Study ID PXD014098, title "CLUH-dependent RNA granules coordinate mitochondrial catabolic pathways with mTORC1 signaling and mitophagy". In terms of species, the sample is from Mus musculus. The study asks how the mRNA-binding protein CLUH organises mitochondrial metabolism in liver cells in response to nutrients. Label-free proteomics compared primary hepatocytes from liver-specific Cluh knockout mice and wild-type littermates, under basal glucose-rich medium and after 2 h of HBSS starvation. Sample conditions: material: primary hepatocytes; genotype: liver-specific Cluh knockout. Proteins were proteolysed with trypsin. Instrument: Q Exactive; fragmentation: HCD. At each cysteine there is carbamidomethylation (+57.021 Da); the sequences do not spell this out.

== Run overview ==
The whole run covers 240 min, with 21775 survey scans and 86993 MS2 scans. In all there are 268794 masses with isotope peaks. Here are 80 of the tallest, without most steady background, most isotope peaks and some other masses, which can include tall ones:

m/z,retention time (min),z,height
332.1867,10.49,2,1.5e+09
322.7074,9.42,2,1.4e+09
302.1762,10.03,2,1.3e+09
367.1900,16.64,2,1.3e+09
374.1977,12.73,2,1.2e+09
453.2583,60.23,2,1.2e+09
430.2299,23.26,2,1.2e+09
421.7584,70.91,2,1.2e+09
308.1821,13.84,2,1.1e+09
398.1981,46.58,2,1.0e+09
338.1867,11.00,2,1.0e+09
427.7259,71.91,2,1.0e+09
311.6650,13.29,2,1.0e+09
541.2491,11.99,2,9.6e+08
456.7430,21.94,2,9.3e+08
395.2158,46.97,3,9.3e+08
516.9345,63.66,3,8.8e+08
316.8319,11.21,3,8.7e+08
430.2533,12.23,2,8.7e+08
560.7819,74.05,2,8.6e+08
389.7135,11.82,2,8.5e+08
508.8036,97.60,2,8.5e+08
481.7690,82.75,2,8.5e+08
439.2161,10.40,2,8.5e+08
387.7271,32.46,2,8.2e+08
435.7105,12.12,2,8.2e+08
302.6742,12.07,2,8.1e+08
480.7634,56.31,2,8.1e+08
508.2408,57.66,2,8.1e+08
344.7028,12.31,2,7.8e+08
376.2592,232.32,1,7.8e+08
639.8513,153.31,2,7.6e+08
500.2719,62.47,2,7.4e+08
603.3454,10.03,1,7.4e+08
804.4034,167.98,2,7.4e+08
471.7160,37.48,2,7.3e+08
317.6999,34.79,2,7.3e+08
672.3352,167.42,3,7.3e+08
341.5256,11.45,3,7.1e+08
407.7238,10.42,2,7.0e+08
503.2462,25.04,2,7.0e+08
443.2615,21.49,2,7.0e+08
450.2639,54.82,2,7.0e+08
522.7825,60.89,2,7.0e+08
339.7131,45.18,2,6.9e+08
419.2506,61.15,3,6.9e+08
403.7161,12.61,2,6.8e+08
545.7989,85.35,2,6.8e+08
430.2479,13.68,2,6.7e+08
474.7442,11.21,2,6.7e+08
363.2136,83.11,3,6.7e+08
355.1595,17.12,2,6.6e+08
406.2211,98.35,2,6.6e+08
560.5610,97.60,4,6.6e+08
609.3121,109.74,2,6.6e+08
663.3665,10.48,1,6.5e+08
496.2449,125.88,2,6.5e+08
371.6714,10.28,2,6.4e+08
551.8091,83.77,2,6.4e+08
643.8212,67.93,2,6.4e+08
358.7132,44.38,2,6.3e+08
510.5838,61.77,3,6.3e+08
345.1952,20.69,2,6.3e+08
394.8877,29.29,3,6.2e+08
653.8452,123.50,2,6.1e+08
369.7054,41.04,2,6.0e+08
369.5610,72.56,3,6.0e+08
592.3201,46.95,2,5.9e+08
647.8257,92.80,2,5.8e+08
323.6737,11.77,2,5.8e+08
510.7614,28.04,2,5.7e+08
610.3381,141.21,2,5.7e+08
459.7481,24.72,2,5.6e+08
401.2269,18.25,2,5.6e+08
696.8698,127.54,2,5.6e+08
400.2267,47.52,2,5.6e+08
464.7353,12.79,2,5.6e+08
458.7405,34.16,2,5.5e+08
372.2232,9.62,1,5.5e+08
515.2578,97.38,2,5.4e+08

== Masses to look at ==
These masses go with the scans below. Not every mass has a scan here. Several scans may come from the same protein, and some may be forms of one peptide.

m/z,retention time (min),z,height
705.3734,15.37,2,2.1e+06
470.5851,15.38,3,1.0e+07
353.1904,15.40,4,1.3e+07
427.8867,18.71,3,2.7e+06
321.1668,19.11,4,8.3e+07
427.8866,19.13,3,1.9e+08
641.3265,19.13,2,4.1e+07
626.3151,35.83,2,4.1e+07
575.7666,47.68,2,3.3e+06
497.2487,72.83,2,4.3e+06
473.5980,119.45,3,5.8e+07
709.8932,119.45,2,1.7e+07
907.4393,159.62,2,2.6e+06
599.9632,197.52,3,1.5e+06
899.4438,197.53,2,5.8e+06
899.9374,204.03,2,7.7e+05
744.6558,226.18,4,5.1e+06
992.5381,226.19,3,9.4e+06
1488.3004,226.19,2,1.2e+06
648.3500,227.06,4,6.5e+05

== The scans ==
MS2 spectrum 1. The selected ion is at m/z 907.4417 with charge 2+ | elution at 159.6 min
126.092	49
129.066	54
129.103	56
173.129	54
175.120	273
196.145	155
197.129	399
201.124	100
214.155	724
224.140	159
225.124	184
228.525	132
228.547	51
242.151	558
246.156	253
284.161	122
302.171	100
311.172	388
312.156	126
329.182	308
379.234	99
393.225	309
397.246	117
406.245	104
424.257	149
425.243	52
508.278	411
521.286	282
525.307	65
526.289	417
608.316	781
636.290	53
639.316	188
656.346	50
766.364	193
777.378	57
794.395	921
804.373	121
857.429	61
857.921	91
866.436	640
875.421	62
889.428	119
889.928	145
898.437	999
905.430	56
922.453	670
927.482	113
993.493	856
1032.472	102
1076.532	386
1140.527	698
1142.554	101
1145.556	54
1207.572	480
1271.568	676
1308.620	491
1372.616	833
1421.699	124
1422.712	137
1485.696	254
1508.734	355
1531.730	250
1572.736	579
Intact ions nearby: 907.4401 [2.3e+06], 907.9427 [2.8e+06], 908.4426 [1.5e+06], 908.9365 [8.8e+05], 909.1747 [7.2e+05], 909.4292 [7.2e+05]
Candidate: QLSLTMM[+15.9949]AQWSQFAR (0.99)
Assigned peaks: internal LS-CO = 173.129, y1 = 175.120, internal LS = 201.124, a2 = 214.155, b2-H2O = 224.140, b2-NH3 = 225.124, b2 = 242.151, y2 = 246.156, internal SLT-H2O = 284.161, internal SLT = 302.171, b3-H2O = 311.172, b3-NH3 = 312.156, b3 = 329.182, y3 = 393.225, b4-H2O = 424.257, b4-NH3 = 425.243, y4 = 521.286, b5-H2O = 525.307, b5-NH3 = 526.289, y5 = 608.316, y10^2+ = 636.290, b6-H2O = 656.346, y6 = 794.395, precursor-H2O^2+ = 898.437, y7-NH3 = 905.430, y7 = 922.453, y8 = 993.493, y9-CH4SO = 1076.532, y9 = 1140.527, y10-CH4SO = 1207.572, y10 = 1271.568, y11-CH4SO = 1308.620, y11 = 1372.616, y12-CH4SO = 1421.699, y12-CH4SO isotope = 1422.712, y12 = 1485.696, y13-CH4SO = 1508.734, y13 = 1572.736

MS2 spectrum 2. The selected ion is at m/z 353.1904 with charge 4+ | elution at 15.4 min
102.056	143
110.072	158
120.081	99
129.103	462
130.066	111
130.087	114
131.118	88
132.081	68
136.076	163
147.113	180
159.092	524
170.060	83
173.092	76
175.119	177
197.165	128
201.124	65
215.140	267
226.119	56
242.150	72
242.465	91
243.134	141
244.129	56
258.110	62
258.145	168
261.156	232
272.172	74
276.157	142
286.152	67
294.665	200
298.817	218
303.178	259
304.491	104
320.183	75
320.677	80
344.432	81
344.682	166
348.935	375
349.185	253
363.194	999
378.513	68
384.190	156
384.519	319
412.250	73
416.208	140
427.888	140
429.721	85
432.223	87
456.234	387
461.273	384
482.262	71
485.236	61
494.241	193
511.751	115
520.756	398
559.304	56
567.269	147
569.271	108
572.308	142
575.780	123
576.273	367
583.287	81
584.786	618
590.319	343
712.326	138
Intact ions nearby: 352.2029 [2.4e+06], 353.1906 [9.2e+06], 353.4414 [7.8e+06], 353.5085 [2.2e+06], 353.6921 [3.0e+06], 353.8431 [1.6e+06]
Candidate: KIQEWHREQR (0.99)
Assigned peaks: imm E = 102.056, imm H = 110.072, imm W = 159.092, y1 = 175.119, internal IQ = 242.150, y5^3+ = 242.465, internal QE = 258.110, y2-NH3 = 286.152, y4^2+ = 294.665, y2 = 303.178, y6^3+ = 304.491, precursor-NH3^4+ = 348.935, precursor-NH3^4+ isotope = 349.185, y5^2+ = 363.194, y9^3+ = 427.888, y3 = 432.223, y6^2+ = 456.234, b4-NH3 = 482.262, y7-H2O^2+ = 511.751, y7^2+ = 520.756, y8-H2O^2+ = 575.780, y8-NH3^2+ = 576.273, y8^2+ = 584.786

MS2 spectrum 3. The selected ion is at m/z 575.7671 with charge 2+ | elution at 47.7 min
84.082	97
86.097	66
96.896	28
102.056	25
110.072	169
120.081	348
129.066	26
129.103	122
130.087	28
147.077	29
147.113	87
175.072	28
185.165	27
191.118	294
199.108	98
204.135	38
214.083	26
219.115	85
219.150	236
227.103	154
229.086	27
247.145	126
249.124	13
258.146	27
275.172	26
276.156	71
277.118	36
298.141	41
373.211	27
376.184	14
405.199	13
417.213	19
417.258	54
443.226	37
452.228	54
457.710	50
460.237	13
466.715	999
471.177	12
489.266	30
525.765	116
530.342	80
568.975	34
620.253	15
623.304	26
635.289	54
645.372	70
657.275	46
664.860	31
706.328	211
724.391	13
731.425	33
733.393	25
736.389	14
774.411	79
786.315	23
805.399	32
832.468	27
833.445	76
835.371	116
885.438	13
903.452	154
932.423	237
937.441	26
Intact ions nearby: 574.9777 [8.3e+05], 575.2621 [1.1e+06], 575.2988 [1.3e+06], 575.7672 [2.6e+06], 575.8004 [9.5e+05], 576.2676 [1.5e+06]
Candidate: AFPEATEEEK (0.99)
Assigned peaks: imm K-NH3 = 84.082, imm E = 102.056, imm F = 120.081, y1-H2O = 129.103, y1-NH3 = 130.087, y1 = 147.113, a2 = 191.118, internal PE-CO = 199.108, b2 = 219.115, internal PE = 227.103, y2-H2O = 258.146, y2 = 276.156, internal PEA = 298.141, y3 = 405.199, y8-H2O^2+ = 457.710, y8^2+ = 466.715, y5 = 635.289, internal PEATEE = 657.275, y6 = 706.328, y7 = 835.371, y8 = 932.423

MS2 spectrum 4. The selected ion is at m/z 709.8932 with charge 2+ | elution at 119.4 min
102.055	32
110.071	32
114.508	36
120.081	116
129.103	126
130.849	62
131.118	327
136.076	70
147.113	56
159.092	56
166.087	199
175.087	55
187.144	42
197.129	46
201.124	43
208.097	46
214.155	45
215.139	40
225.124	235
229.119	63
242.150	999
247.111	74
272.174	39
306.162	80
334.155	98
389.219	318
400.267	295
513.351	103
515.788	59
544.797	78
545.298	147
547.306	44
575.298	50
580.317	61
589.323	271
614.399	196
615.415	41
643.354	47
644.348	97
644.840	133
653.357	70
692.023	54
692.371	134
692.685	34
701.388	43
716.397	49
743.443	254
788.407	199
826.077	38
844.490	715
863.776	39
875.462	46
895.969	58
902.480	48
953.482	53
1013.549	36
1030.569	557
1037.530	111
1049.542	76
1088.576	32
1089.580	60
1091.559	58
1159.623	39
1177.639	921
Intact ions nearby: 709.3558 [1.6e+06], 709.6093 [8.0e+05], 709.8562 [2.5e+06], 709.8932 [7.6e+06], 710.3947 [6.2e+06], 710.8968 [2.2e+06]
Candidate: LQFWTETLPRK (0.99)
Assigned peaks: imm E = 102.055, imm F = 120.081, y1-H2O = 129.103, y1 = 147.113, imm W = 159.092, internal TL-CO = 187.144, internal TL-H2O = 197.129, a2 = 214.155, internal TL = 215.139, b2-NH3 = 225.124, b2 = 242.150, internal FW-CO = 306.162, internal FW = 334.155, b3 = 389.219, y3 = 400.267, y4 = 513.351, y8^2+ = 515.788, a4 = 547.306, b4 = 575.298, y9-H2O^2+ = 580.317, y9^2+ = 589.323, y5 = 614.399, y10-H2O^2+ = 644.348, y10-NH3^2+ = 644.840, y10^2+ = 653.357, precursor-NH3^2+ = 701.388, y6 = 743.443, y7 = 844.490, y8-NH3 = 1013.549, y8 = 1030.569, y9-H2O = 1159.623, y9 = 1177.639

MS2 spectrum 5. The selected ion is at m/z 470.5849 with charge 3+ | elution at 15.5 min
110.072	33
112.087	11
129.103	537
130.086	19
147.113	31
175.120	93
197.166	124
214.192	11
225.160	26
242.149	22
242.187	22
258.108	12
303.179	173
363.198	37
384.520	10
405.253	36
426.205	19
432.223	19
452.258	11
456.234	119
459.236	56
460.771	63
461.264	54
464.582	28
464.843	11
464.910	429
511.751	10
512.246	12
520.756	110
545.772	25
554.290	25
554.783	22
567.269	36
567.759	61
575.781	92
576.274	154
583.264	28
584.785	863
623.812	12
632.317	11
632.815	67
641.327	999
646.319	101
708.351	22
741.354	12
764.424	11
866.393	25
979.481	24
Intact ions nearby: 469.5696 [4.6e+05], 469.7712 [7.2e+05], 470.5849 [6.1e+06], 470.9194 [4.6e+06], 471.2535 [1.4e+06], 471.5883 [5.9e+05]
The same neutral mass as scan 2, at another charge and at about the same time. Shared peaks include scan 2's y1, y2, y3, y5^2+, y6^2+, y7^2+ and y8^2+.
Candidate: KIQEWHREQR (0.99)
Assigned peaks: imm H = 110.072, imm R-NH3 = 112.087, y1 = 175.120, a2 = 214.192, b2-NH3 = 225.160, internal IQ = 242.149, b2 = 242.187, internal QE = 258.108, y2 = 303.179, y5^2+ = 363.198, y3 = 432.223, y6^2+ = 456.234, precursor-H2O^3+ = 464.582, precursor-NH3^3+ = 464.910, y7-H2O^2+ = 511.751, y7-NH3^2+ = 512.246, y7^2+ = 520.756, b8-NH3^2+ = 545.772, b8^2+ = 554.290, y8-H2O^2+ = 575.781, y8-NH3^2+ = 576.274, y8^2+ = 584.785, y9-H2O^2+ = 632.317, y9-NH3^2+ = 632.815, y9^2+ = 641.327, y5-NH3 = 708.351

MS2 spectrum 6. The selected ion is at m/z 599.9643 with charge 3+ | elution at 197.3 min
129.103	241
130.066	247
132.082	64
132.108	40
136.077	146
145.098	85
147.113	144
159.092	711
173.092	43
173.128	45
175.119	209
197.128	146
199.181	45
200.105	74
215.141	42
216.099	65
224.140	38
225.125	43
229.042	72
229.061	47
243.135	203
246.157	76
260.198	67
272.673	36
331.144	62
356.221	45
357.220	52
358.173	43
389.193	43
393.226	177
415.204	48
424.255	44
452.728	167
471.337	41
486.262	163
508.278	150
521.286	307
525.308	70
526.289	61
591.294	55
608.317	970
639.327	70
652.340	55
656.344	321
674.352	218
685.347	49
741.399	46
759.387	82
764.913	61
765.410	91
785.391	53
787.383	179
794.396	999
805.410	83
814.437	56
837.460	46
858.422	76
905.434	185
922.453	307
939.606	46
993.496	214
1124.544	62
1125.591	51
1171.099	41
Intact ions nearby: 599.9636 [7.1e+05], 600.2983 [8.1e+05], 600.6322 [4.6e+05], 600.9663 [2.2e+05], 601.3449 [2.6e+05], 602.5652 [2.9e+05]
Against scan 1, the neutral mass is about 16.00 Da lighter. The peaks in common include that scan's y1, y2, y3, y4, y5, y6, y7 and y8. Moved by the same mass: that scan's y9 to 1124.544.
Candidate: QLSLTMMAQWSQFAR (0.99)
Assigned peaks: imm W = 159.092, y1 = 175.119, internal LT-H2O = 197.128, internal AQ = 200.105, internal LT = 215.141, internal SQ = 216.099, b2-H2O = 224.140, b2-NH3 = 225.125, y2 = 246.157, internal MAQ = 331.144, y6-NH3^2+ = 389.193, y3 = 393.226, b4-H2O = 424.255, y7-H2O^2+ = 452.728, y4 = 521.286, b5-H2O = 525.308, b5-NH3 = 526.289, y5-NH3 = 591.294, y5 = 608.317, b6-H2O = 656.344, b6 = 674.352, b7-H2O = 787.383, y6 = 794.396, b8-H2O = 858.422, y7-NH3 = 905.434, y7 = 922.453, y8 = 993.496, y9 = 1124.544

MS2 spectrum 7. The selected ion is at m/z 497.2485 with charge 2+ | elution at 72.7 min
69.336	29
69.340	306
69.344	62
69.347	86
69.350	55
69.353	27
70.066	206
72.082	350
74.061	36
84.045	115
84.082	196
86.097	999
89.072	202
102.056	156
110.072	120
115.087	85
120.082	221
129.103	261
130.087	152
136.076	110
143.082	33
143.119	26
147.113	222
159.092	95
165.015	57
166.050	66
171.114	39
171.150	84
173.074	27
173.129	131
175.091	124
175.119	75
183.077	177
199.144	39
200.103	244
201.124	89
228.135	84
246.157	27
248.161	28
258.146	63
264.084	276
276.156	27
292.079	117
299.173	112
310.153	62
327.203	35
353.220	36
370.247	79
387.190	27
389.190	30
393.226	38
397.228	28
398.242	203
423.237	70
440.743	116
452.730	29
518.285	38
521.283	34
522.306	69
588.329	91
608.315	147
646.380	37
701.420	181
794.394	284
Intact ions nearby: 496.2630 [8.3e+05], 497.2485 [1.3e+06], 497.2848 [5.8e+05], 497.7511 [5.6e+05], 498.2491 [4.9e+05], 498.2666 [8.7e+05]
Relative to scan 6, this peptide measures about 804.39 Da lighter. Recurring here: that scan's y1, y2, y3, y4, y5 and y6.
Candidate: AQWSQFAR (0.99)
Assigned peaks: imm Q-NH3 = 84.045, imm F = 120.082, imm W = 159.092, y1 = 175.119, b2-NH3 = 183.077, b2 = 200.103, y2 = 246.157, y6-NH3^2+ = 389.190, y3 = 393.226, y7-H2O^2+ = 452.730, y4 = 521.283, y5 = 608.315, y6 = 794.394

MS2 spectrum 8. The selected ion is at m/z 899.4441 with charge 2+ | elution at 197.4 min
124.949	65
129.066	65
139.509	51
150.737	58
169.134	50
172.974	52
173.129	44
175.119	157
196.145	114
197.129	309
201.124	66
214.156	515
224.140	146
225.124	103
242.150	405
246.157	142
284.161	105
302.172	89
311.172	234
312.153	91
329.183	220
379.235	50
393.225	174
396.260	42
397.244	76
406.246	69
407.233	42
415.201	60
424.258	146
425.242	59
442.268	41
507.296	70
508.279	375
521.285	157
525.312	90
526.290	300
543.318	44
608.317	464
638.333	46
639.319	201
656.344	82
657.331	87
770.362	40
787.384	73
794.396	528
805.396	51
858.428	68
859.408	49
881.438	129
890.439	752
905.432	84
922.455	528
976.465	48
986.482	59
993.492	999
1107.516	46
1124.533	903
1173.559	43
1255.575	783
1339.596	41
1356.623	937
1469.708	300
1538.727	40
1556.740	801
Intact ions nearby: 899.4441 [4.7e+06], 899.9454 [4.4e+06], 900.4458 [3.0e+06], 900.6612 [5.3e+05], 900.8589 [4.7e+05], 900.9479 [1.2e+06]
Same neutral mass as scan 6, in a different charge state and at about the same time. Recurring here: scan 6's y2, y3, y4, y5, y6, y7, y8 and y9.
Candidate: QLSLTMMAQWSQFAR (0.99)
Assigned peaks: internal LS-CO = 173.129, y1 = 175.119, internal LS = 201.124, a2 = 214.156, b2-H2O = 224.140, b2-NH3 = 225.124, b2 = 242.150, y2 = 246.157, internal SLT-H2O = 284.161, internal SLT = 302.172, b3-H2O = 311.172, b3-NH3 = 312.153, b3 = 329.183, y3 = 393.225, b4-H2O = 424.258, b4-NH3 = 425.242, b4 = 442.268, y4 = 521.285, b5-NH3 = 526.290, b5 = 543.318, y5 = 608.317, b6-H2O = 656.344, b6-NH3 = 657.331, y13-NH3^2+ = 770.362, b7-H2O = 787.384, y6 = 794.396, b7 = 805.396, b8-H2O = 858.428, b8-NH3 = 859.408, precursor-H2O^2+ = 890.439, y7-NH3 = 905.432, y7 = 922.455, y8-NH3 = 976.465, b9-H2O = 986.482, y8 = 993.492, y9-NH3 = 1107.516, y9 = 1124.533, y10 = 1255.575, y11-NH3 = 1339.596, y11 = 1356.623, y12 = 1469.708, y13-H2O = 1538.727, y13 = 1556.740

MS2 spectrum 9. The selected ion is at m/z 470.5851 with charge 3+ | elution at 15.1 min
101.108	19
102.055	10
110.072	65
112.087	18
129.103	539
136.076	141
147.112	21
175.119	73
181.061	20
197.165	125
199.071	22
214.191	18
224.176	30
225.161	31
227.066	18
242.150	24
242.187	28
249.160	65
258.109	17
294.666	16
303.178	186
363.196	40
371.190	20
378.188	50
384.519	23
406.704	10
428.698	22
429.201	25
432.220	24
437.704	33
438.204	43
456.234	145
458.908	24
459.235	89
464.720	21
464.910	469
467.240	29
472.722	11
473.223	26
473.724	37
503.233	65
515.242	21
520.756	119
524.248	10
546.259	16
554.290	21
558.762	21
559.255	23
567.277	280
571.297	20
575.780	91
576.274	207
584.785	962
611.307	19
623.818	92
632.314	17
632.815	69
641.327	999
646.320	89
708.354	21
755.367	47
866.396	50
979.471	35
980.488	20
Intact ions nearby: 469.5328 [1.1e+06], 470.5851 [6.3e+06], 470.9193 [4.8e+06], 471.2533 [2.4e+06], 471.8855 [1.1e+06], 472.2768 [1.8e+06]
Same precursor as scan 5 and at about the same time. Recurring here: that scan's y1, y2, y3, y5^2+, y6^2+, y7^2+, y8^2+ and y9^2+.
Candidate: KIQEWHREQR (0.99)
Assigned peaks: a1 = 101.108, imm E = 102.055, imm H = 110.072, imm R-NH3 = 112.087, y1 = 175.119, a2 = 214.191, b2-H2O = 224.176, b2-NH3 = 225.161, internal IQ = 242.150, b2 = 242.187, internal QE = 258.109, y4^2+ = 294.666, y2 = 303.178, y5^2+ = 363.196, y3 = 432.220, y6^2+ = 456.234, precursor-NH3^3+ = 464.910, y7^2+ = 520.756, b8^2+ = 554.290, y4-NH3 = 571.297, y8-H2O^2+ = 575.780, y8-NH3^2+ = 576.274, y8^2+ = 584.785, y9-NH3^2+ = 632.815, y9^2+ = 641.327, y5-NH3 = 708.354

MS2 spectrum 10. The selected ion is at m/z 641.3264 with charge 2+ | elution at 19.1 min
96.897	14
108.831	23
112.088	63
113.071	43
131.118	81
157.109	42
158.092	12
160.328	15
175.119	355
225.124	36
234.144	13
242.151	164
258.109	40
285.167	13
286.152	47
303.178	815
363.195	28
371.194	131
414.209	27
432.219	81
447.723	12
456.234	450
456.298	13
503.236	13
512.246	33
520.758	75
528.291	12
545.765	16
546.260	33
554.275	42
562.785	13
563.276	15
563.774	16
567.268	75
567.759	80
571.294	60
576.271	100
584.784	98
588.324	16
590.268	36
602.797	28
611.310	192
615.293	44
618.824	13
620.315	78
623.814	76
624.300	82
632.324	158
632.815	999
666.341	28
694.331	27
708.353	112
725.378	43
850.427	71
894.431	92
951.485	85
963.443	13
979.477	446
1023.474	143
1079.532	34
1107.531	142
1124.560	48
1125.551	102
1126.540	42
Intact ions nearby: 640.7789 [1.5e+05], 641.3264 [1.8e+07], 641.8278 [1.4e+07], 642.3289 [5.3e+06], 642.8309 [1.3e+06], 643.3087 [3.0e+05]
Relative to scan 2, this peptide measures about 128.09 Da lighter. Recurring here: scan 2's y1, y2, y3, y5^2+, y6^2+, y7^2+ and y8^2+.
Candidate: IQEWHREQR (0.99)
Assigned peaks: imm R-NH3 = 112.088, y1-H2O = 157.109, y1-NH3 = 158.092, y1 = 175.119, b2-NH3 = 225.124, b2 = 242.151, internal QE = 258.109, y2-H2O = 285.167, y2-NH3 = 286.152, y2 = 303.178, y5^2+ = 363.195, b3 = 371.194, y3-H2O = 414.209, y3 = 432.219, y6-NH3^2+ = 447.723, y6^2+ = 456.234, y7-NH3^2+ = 512.246, y7^2+ = 520.758, b8-NH3^2+ = 545.765, b8^2+ = 554.275, y4-NH3 = 571.294, y8-NH3^2+ = 576.271, y8^2+ = 584.784, y4 = 588.324, precursor-H2O^2+ = 632.324, precursor-NH3^2+ = 632.815, a5 = 666.341, b5 = 694.331, y5-NH3 = 708.353, y5 = 725.378, b6 = 850.427, y6-NH3 = 894.431, a7 = 951.485, b7 = 979.477, y7-NH3 = 1023.474, b8 = 1107.531

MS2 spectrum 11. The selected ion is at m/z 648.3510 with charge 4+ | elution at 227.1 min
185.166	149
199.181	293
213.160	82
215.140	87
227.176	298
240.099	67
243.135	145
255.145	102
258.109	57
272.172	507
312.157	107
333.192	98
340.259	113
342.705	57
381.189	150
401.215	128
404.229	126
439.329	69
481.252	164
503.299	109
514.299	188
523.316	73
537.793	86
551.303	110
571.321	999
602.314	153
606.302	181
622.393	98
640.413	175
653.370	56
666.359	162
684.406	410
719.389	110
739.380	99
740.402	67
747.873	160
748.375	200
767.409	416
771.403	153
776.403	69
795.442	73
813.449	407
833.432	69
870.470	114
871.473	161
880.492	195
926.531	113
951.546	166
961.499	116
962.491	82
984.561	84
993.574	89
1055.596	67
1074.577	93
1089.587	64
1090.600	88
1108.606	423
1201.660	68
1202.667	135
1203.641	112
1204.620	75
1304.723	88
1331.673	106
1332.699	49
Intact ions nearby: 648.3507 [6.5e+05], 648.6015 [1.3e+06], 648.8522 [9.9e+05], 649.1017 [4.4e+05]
Candidate: GLPPWPQLNQLEQYLEIGLEPR (0.90)
Assigned peaks: y2-NH3 = 255.145, y2 = 272.172, y6^2+ = 342.705, y3 = 401.215, y4 = 514.299, b5 = 551.303, y5 = 571.321, internal PPWPQ = 606.302, y6 = 684.406, internal PPWPQL = 719.389, b7 = 776.403, y7-H2O = 795.442, y7 = 813.449, y8 = 926.531, y9 = 1089.587

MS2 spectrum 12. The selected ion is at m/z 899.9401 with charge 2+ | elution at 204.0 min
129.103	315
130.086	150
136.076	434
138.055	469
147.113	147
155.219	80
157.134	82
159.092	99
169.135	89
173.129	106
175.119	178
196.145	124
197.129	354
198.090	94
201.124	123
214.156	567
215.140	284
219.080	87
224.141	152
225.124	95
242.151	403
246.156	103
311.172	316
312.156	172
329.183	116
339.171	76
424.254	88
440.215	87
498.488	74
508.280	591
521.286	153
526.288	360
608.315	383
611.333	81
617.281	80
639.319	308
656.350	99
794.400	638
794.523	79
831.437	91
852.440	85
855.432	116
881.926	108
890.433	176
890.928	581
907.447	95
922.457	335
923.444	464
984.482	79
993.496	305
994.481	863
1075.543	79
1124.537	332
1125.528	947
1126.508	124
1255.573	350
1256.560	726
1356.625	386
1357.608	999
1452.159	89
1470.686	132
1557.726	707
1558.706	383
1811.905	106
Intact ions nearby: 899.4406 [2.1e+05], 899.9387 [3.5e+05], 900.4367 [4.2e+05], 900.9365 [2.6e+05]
Against scan 8, this peptide measures about 0.99 Da heavier. The peaks in common include scan 8's b2, b3, y1, y2, y4, y5 and y6. Shifted by that mass: scan 8's y7 to 923.444, y8 to 994.481, y9 to 1125.528, y10 to 1256.560, y11 to 1357.608.
Candidate: QLSLTMMAQ[+0.9840]WSQFAR (0.85); else something else (0.15)
Assigned peaks: imm W = 159.092, internal LS-CO = 173.129, y1 = 175.119, internal LT-H2O = 197.129, internal LS = 201.124, a2 = 214.156, internal LT = 215.140, b2-H2O = 224.141, b2-NH3 = 225.124, b2 = 242.151, y2 = 246.156, b3-H2O = 311.172, b3-NH3 = 312.156, b3 = 329.183, b4-H2O = 424.254, y4 = 521.286, b5-NH3 = 526.288, y5 = 608.315, b6-H2O = 656.350, y6 = 794.400, precursor-H2O^2+ = 890.928, y7 = 923.444, y8 = 994.481, y9 = 1125.528, y10 = 1256.560, y11 = 1357.608, y12 = 1470.686, y13 = 1557.726

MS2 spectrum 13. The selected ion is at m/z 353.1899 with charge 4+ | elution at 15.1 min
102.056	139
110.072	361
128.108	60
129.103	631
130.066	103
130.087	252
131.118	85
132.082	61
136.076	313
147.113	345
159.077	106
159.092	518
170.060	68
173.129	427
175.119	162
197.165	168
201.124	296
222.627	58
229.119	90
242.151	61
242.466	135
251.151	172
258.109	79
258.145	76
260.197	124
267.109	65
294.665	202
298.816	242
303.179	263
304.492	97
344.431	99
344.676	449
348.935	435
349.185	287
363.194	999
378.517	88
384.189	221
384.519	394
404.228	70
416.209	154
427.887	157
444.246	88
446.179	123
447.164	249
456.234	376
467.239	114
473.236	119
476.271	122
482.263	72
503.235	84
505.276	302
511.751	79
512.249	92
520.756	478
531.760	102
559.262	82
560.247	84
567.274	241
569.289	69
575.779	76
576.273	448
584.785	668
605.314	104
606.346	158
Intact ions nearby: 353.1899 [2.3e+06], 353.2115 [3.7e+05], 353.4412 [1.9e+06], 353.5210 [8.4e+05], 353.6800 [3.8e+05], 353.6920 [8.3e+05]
The same precursor as scan 2 and at about the same time. The peaks in common include that scan's y4^2+, y5^2+, y5^3+, y6^2+, y6^3+, y7^2+, y8^2+ and y9^3+.
Candidate: KIQEWHREQR (0.99)
Assigned peaks: imm E = 102.056, imm H = 110.072, imm W = 159.092, y1 = 175.119, internal IQ = 242.151, y5^3+ = 242.466, internal QE = 258.109, y4^2+ = 294.665, y2 = 303.179, y6^3+ = 304.492, precursor-NH3^4+ = 348.935, precursor-NH3^4+ isotope = 349.185, y5^2+ = 363.194, y9^3+ = 427.887, y6^2+ = 456.234, b4-NH3 = 482.263, y7-H2O^2+ = 511.751, y7-H2O^2+ isotope = 512.249, y7^2+ = 520.756, y8-H2O^2+ = 575.779, y8-NH3^2+ = 576.273, y8^2+ = 584.785

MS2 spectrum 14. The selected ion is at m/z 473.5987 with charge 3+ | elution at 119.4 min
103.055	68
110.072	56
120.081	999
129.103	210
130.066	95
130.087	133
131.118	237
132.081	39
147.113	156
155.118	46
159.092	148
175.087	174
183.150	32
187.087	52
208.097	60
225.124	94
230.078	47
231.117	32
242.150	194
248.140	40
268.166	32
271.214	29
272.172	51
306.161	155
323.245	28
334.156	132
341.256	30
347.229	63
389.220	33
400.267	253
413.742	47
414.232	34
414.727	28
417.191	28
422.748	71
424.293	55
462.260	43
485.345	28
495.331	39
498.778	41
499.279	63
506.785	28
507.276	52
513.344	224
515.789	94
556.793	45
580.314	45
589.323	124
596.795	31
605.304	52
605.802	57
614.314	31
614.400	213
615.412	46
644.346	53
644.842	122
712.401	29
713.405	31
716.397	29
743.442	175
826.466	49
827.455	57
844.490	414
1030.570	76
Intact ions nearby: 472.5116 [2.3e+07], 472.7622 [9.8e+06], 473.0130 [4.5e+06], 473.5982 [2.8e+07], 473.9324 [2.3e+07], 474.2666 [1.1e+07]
The same neutral mass as scan 4, in a different charge state and at about the same time. The peaks in common include scan 4's y1, y3, y5, y6, y7, y8, y8^2+ and y9^2+.
Candidate: LQFWTETLPRK (0.99)
Assigned peaks: imm F = 120.081, y1-H2O = 129.103, y1-NH3 = 130.087, y1 = 147.113, imm W = 159.092, b2-NH3 = 225.124, b2 = 242.150, internal FW-CO = 306.161, internal FW = 334.156, b3 = 389.220, y3 = 400.267, y7-H2O^2+ = 413.742, y7-NH3^2+ = 414.232, y7^2+ = 422.748, y8-H2O^2+ = 506.785, y8-NH3^2+ = 507.276, y8^2+ = 515.789, y9-H2O^2+ = 580.314, y9^2+ = 589.323, y5 = 614.400, y10-H2O^2+ = 644.346, y10-NH3^2+ = 644.842, y6 = 743.442, y7 = 844.490, y8 = 1030.570
Probable second peptide in the scan: KVITAFNDGLNHLDSLK (4+, m/z 472.01): b3 = 341.256, y3 = 347.229, y4 = 462.260, y6 = 712.401

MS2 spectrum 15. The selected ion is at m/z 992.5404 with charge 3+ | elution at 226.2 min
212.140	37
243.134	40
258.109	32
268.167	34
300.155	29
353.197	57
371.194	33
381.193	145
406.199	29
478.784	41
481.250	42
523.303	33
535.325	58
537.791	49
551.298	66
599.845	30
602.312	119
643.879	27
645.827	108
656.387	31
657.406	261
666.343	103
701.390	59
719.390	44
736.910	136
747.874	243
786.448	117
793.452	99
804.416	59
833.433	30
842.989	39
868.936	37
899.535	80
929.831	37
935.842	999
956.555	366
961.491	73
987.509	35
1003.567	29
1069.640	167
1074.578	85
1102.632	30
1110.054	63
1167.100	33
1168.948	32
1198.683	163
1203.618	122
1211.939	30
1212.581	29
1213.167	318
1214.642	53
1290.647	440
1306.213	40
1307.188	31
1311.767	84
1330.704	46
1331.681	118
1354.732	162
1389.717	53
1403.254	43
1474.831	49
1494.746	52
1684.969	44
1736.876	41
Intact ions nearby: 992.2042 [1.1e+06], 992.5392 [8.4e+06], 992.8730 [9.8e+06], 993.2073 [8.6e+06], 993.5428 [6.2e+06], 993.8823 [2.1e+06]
Compared with scan 11, the neutral mass is about 385.22 Da heavier. Recurring here: that scan's b5. Shifted by that mass: that scan's y2 to 657.406 (y6 here), y3 to 786.448 (y7 here), y4 to 899.535 (y8 here), y5 to 956.555 (y9 here), y6 to 1069.640 (y10 here).
Candidate: GLPPWPQLNQLEQYLEIGLEPRTGVK (0.90)
Assigned peaks: b3 = 268.167, internal EIG = 300.155, internal QLE = 371.194, internal PPW = 381.193, internal YLE = 406.199, y9^2+ = 478.784, a5 = 523.303, y10^2+ = 535.325, b5 = 551.298, y11^2+ = 599.845, y12^2+ = 656.387, y6 = 657.406, internal PPWPQL = 719.390, y7 = 786.448, y8 = 899.535, y24^3+ = 935.842, y9 = 956.555, y10 = 1069.640, y11 = 1198.683, y21^2+ = 1213.167, y22^2+ = 1306.213, y12 = 1311.767, y23^2+ = 1354.732, y24^2+ = 1403.254, y13 = 1474.831

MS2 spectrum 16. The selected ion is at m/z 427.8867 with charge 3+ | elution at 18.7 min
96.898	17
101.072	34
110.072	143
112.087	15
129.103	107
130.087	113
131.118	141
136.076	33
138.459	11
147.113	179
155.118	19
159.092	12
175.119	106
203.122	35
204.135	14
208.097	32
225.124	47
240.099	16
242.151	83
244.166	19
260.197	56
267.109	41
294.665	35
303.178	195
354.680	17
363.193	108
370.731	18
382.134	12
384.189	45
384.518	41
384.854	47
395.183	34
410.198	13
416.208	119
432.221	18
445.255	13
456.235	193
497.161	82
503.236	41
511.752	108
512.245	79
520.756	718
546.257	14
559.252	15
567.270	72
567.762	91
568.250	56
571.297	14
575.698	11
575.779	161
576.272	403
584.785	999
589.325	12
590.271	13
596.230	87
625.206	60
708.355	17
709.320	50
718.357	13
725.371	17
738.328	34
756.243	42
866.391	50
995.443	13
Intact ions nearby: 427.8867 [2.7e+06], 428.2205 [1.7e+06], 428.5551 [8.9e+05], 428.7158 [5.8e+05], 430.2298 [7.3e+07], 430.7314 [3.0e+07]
The same neutral mass as scan 10, in a different charge state and at about the same time. Shared peaks include scan 10's b2, y1, y2, y3, y5^2+, y6^2+, y7^2+ and y8^2+.
Candidate: IQEWHREQR (0.99)
Assigned peaks: imm Q = 101.072, imm H = 110.072, imm R-NH3 = 112.087, imm W = 159.092, y1 = 175.119, b2-NH3 = 225.124, b2 = 242.151, y4^2+ = 294.665, y2 = 303.178, y5-NH3^2+ = 354.680, y5^2+ = 363.193, y3 = 432.221, y6^2+ = 456.235, y7-H2O^2+ = 511.752, y7-NH3^2+ = 512.245, y7^2+ = 520.756, y4-NH3 = 571.297, y8-H2O^2+ = 575.779, y8-NH3^2+ = 576.272, y8^2+ = 584.785, y5-NH3 = 708.355

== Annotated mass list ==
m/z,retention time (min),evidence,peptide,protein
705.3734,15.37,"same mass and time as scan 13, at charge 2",KIQEWHREQR,Ces3a (or a close relative)
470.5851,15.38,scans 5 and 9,KIQEWHREQR,Ces3a (or a close relative)
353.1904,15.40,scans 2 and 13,KIQEWHREQR,Ces3a (or a close relative)
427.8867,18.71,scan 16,IQEWHREQR,Ces3a (or a close relative)
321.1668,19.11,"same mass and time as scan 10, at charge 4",IQEWHREQR,Ces3a (or a close relative)
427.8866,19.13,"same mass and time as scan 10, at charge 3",IQEWHREQR,Ces3a (or a close relative)
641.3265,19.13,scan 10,IQEWHREQR,Ces3a (or a close relative)
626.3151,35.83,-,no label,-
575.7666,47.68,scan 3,AFPEATEEEK,Ces3a (or a close relative)
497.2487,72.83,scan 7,AQWSQFAR,Ces3a (or a close relative)
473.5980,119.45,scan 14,LQFWTETLPRK,Ces3a (or a close relative)
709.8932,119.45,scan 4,LQFWTETLPRK,Ces3a (or a close relative)
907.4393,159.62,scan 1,QLSLTMM[+15.9949]AQWSQFAR,Ces3a (or a close relative)
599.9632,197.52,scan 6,QLSLTMMAQWSQFAR,Ces3a (or a close relative)
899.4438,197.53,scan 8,QLSLTMMAQWSQFAR,Ces3a (or a close relative)
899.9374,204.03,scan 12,QLSLTMMAQ[+0.9840]WSQFAR,Ces3a (or a close relative)
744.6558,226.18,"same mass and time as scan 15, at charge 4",GLPPWPQLNQLEQYLEIGLEPRTGVK,Ces3a
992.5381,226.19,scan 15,GLPPWPQLNQLEQYLEIGLEPRTGVK,Ces3a
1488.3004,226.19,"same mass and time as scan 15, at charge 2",GLPPWPQLNQLEQYLEIGLEPRTGVK,Ces3a
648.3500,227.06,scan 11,GLPPWPQLNQLEQYLEIGLEPR,Ces3a

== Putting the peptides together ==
- Scans 1, 2, 3, 4, 5, 6, 7, 8, 9, 10, 11, 12, 13, 14, 15 and 16: 8 peptides of Carboxylesterase 3A (Ces3a, Q63880). These scans cover residues 481-505, 513-538 and 544-563 of its 571 residues. 6 of the peptides could also come from a close relative.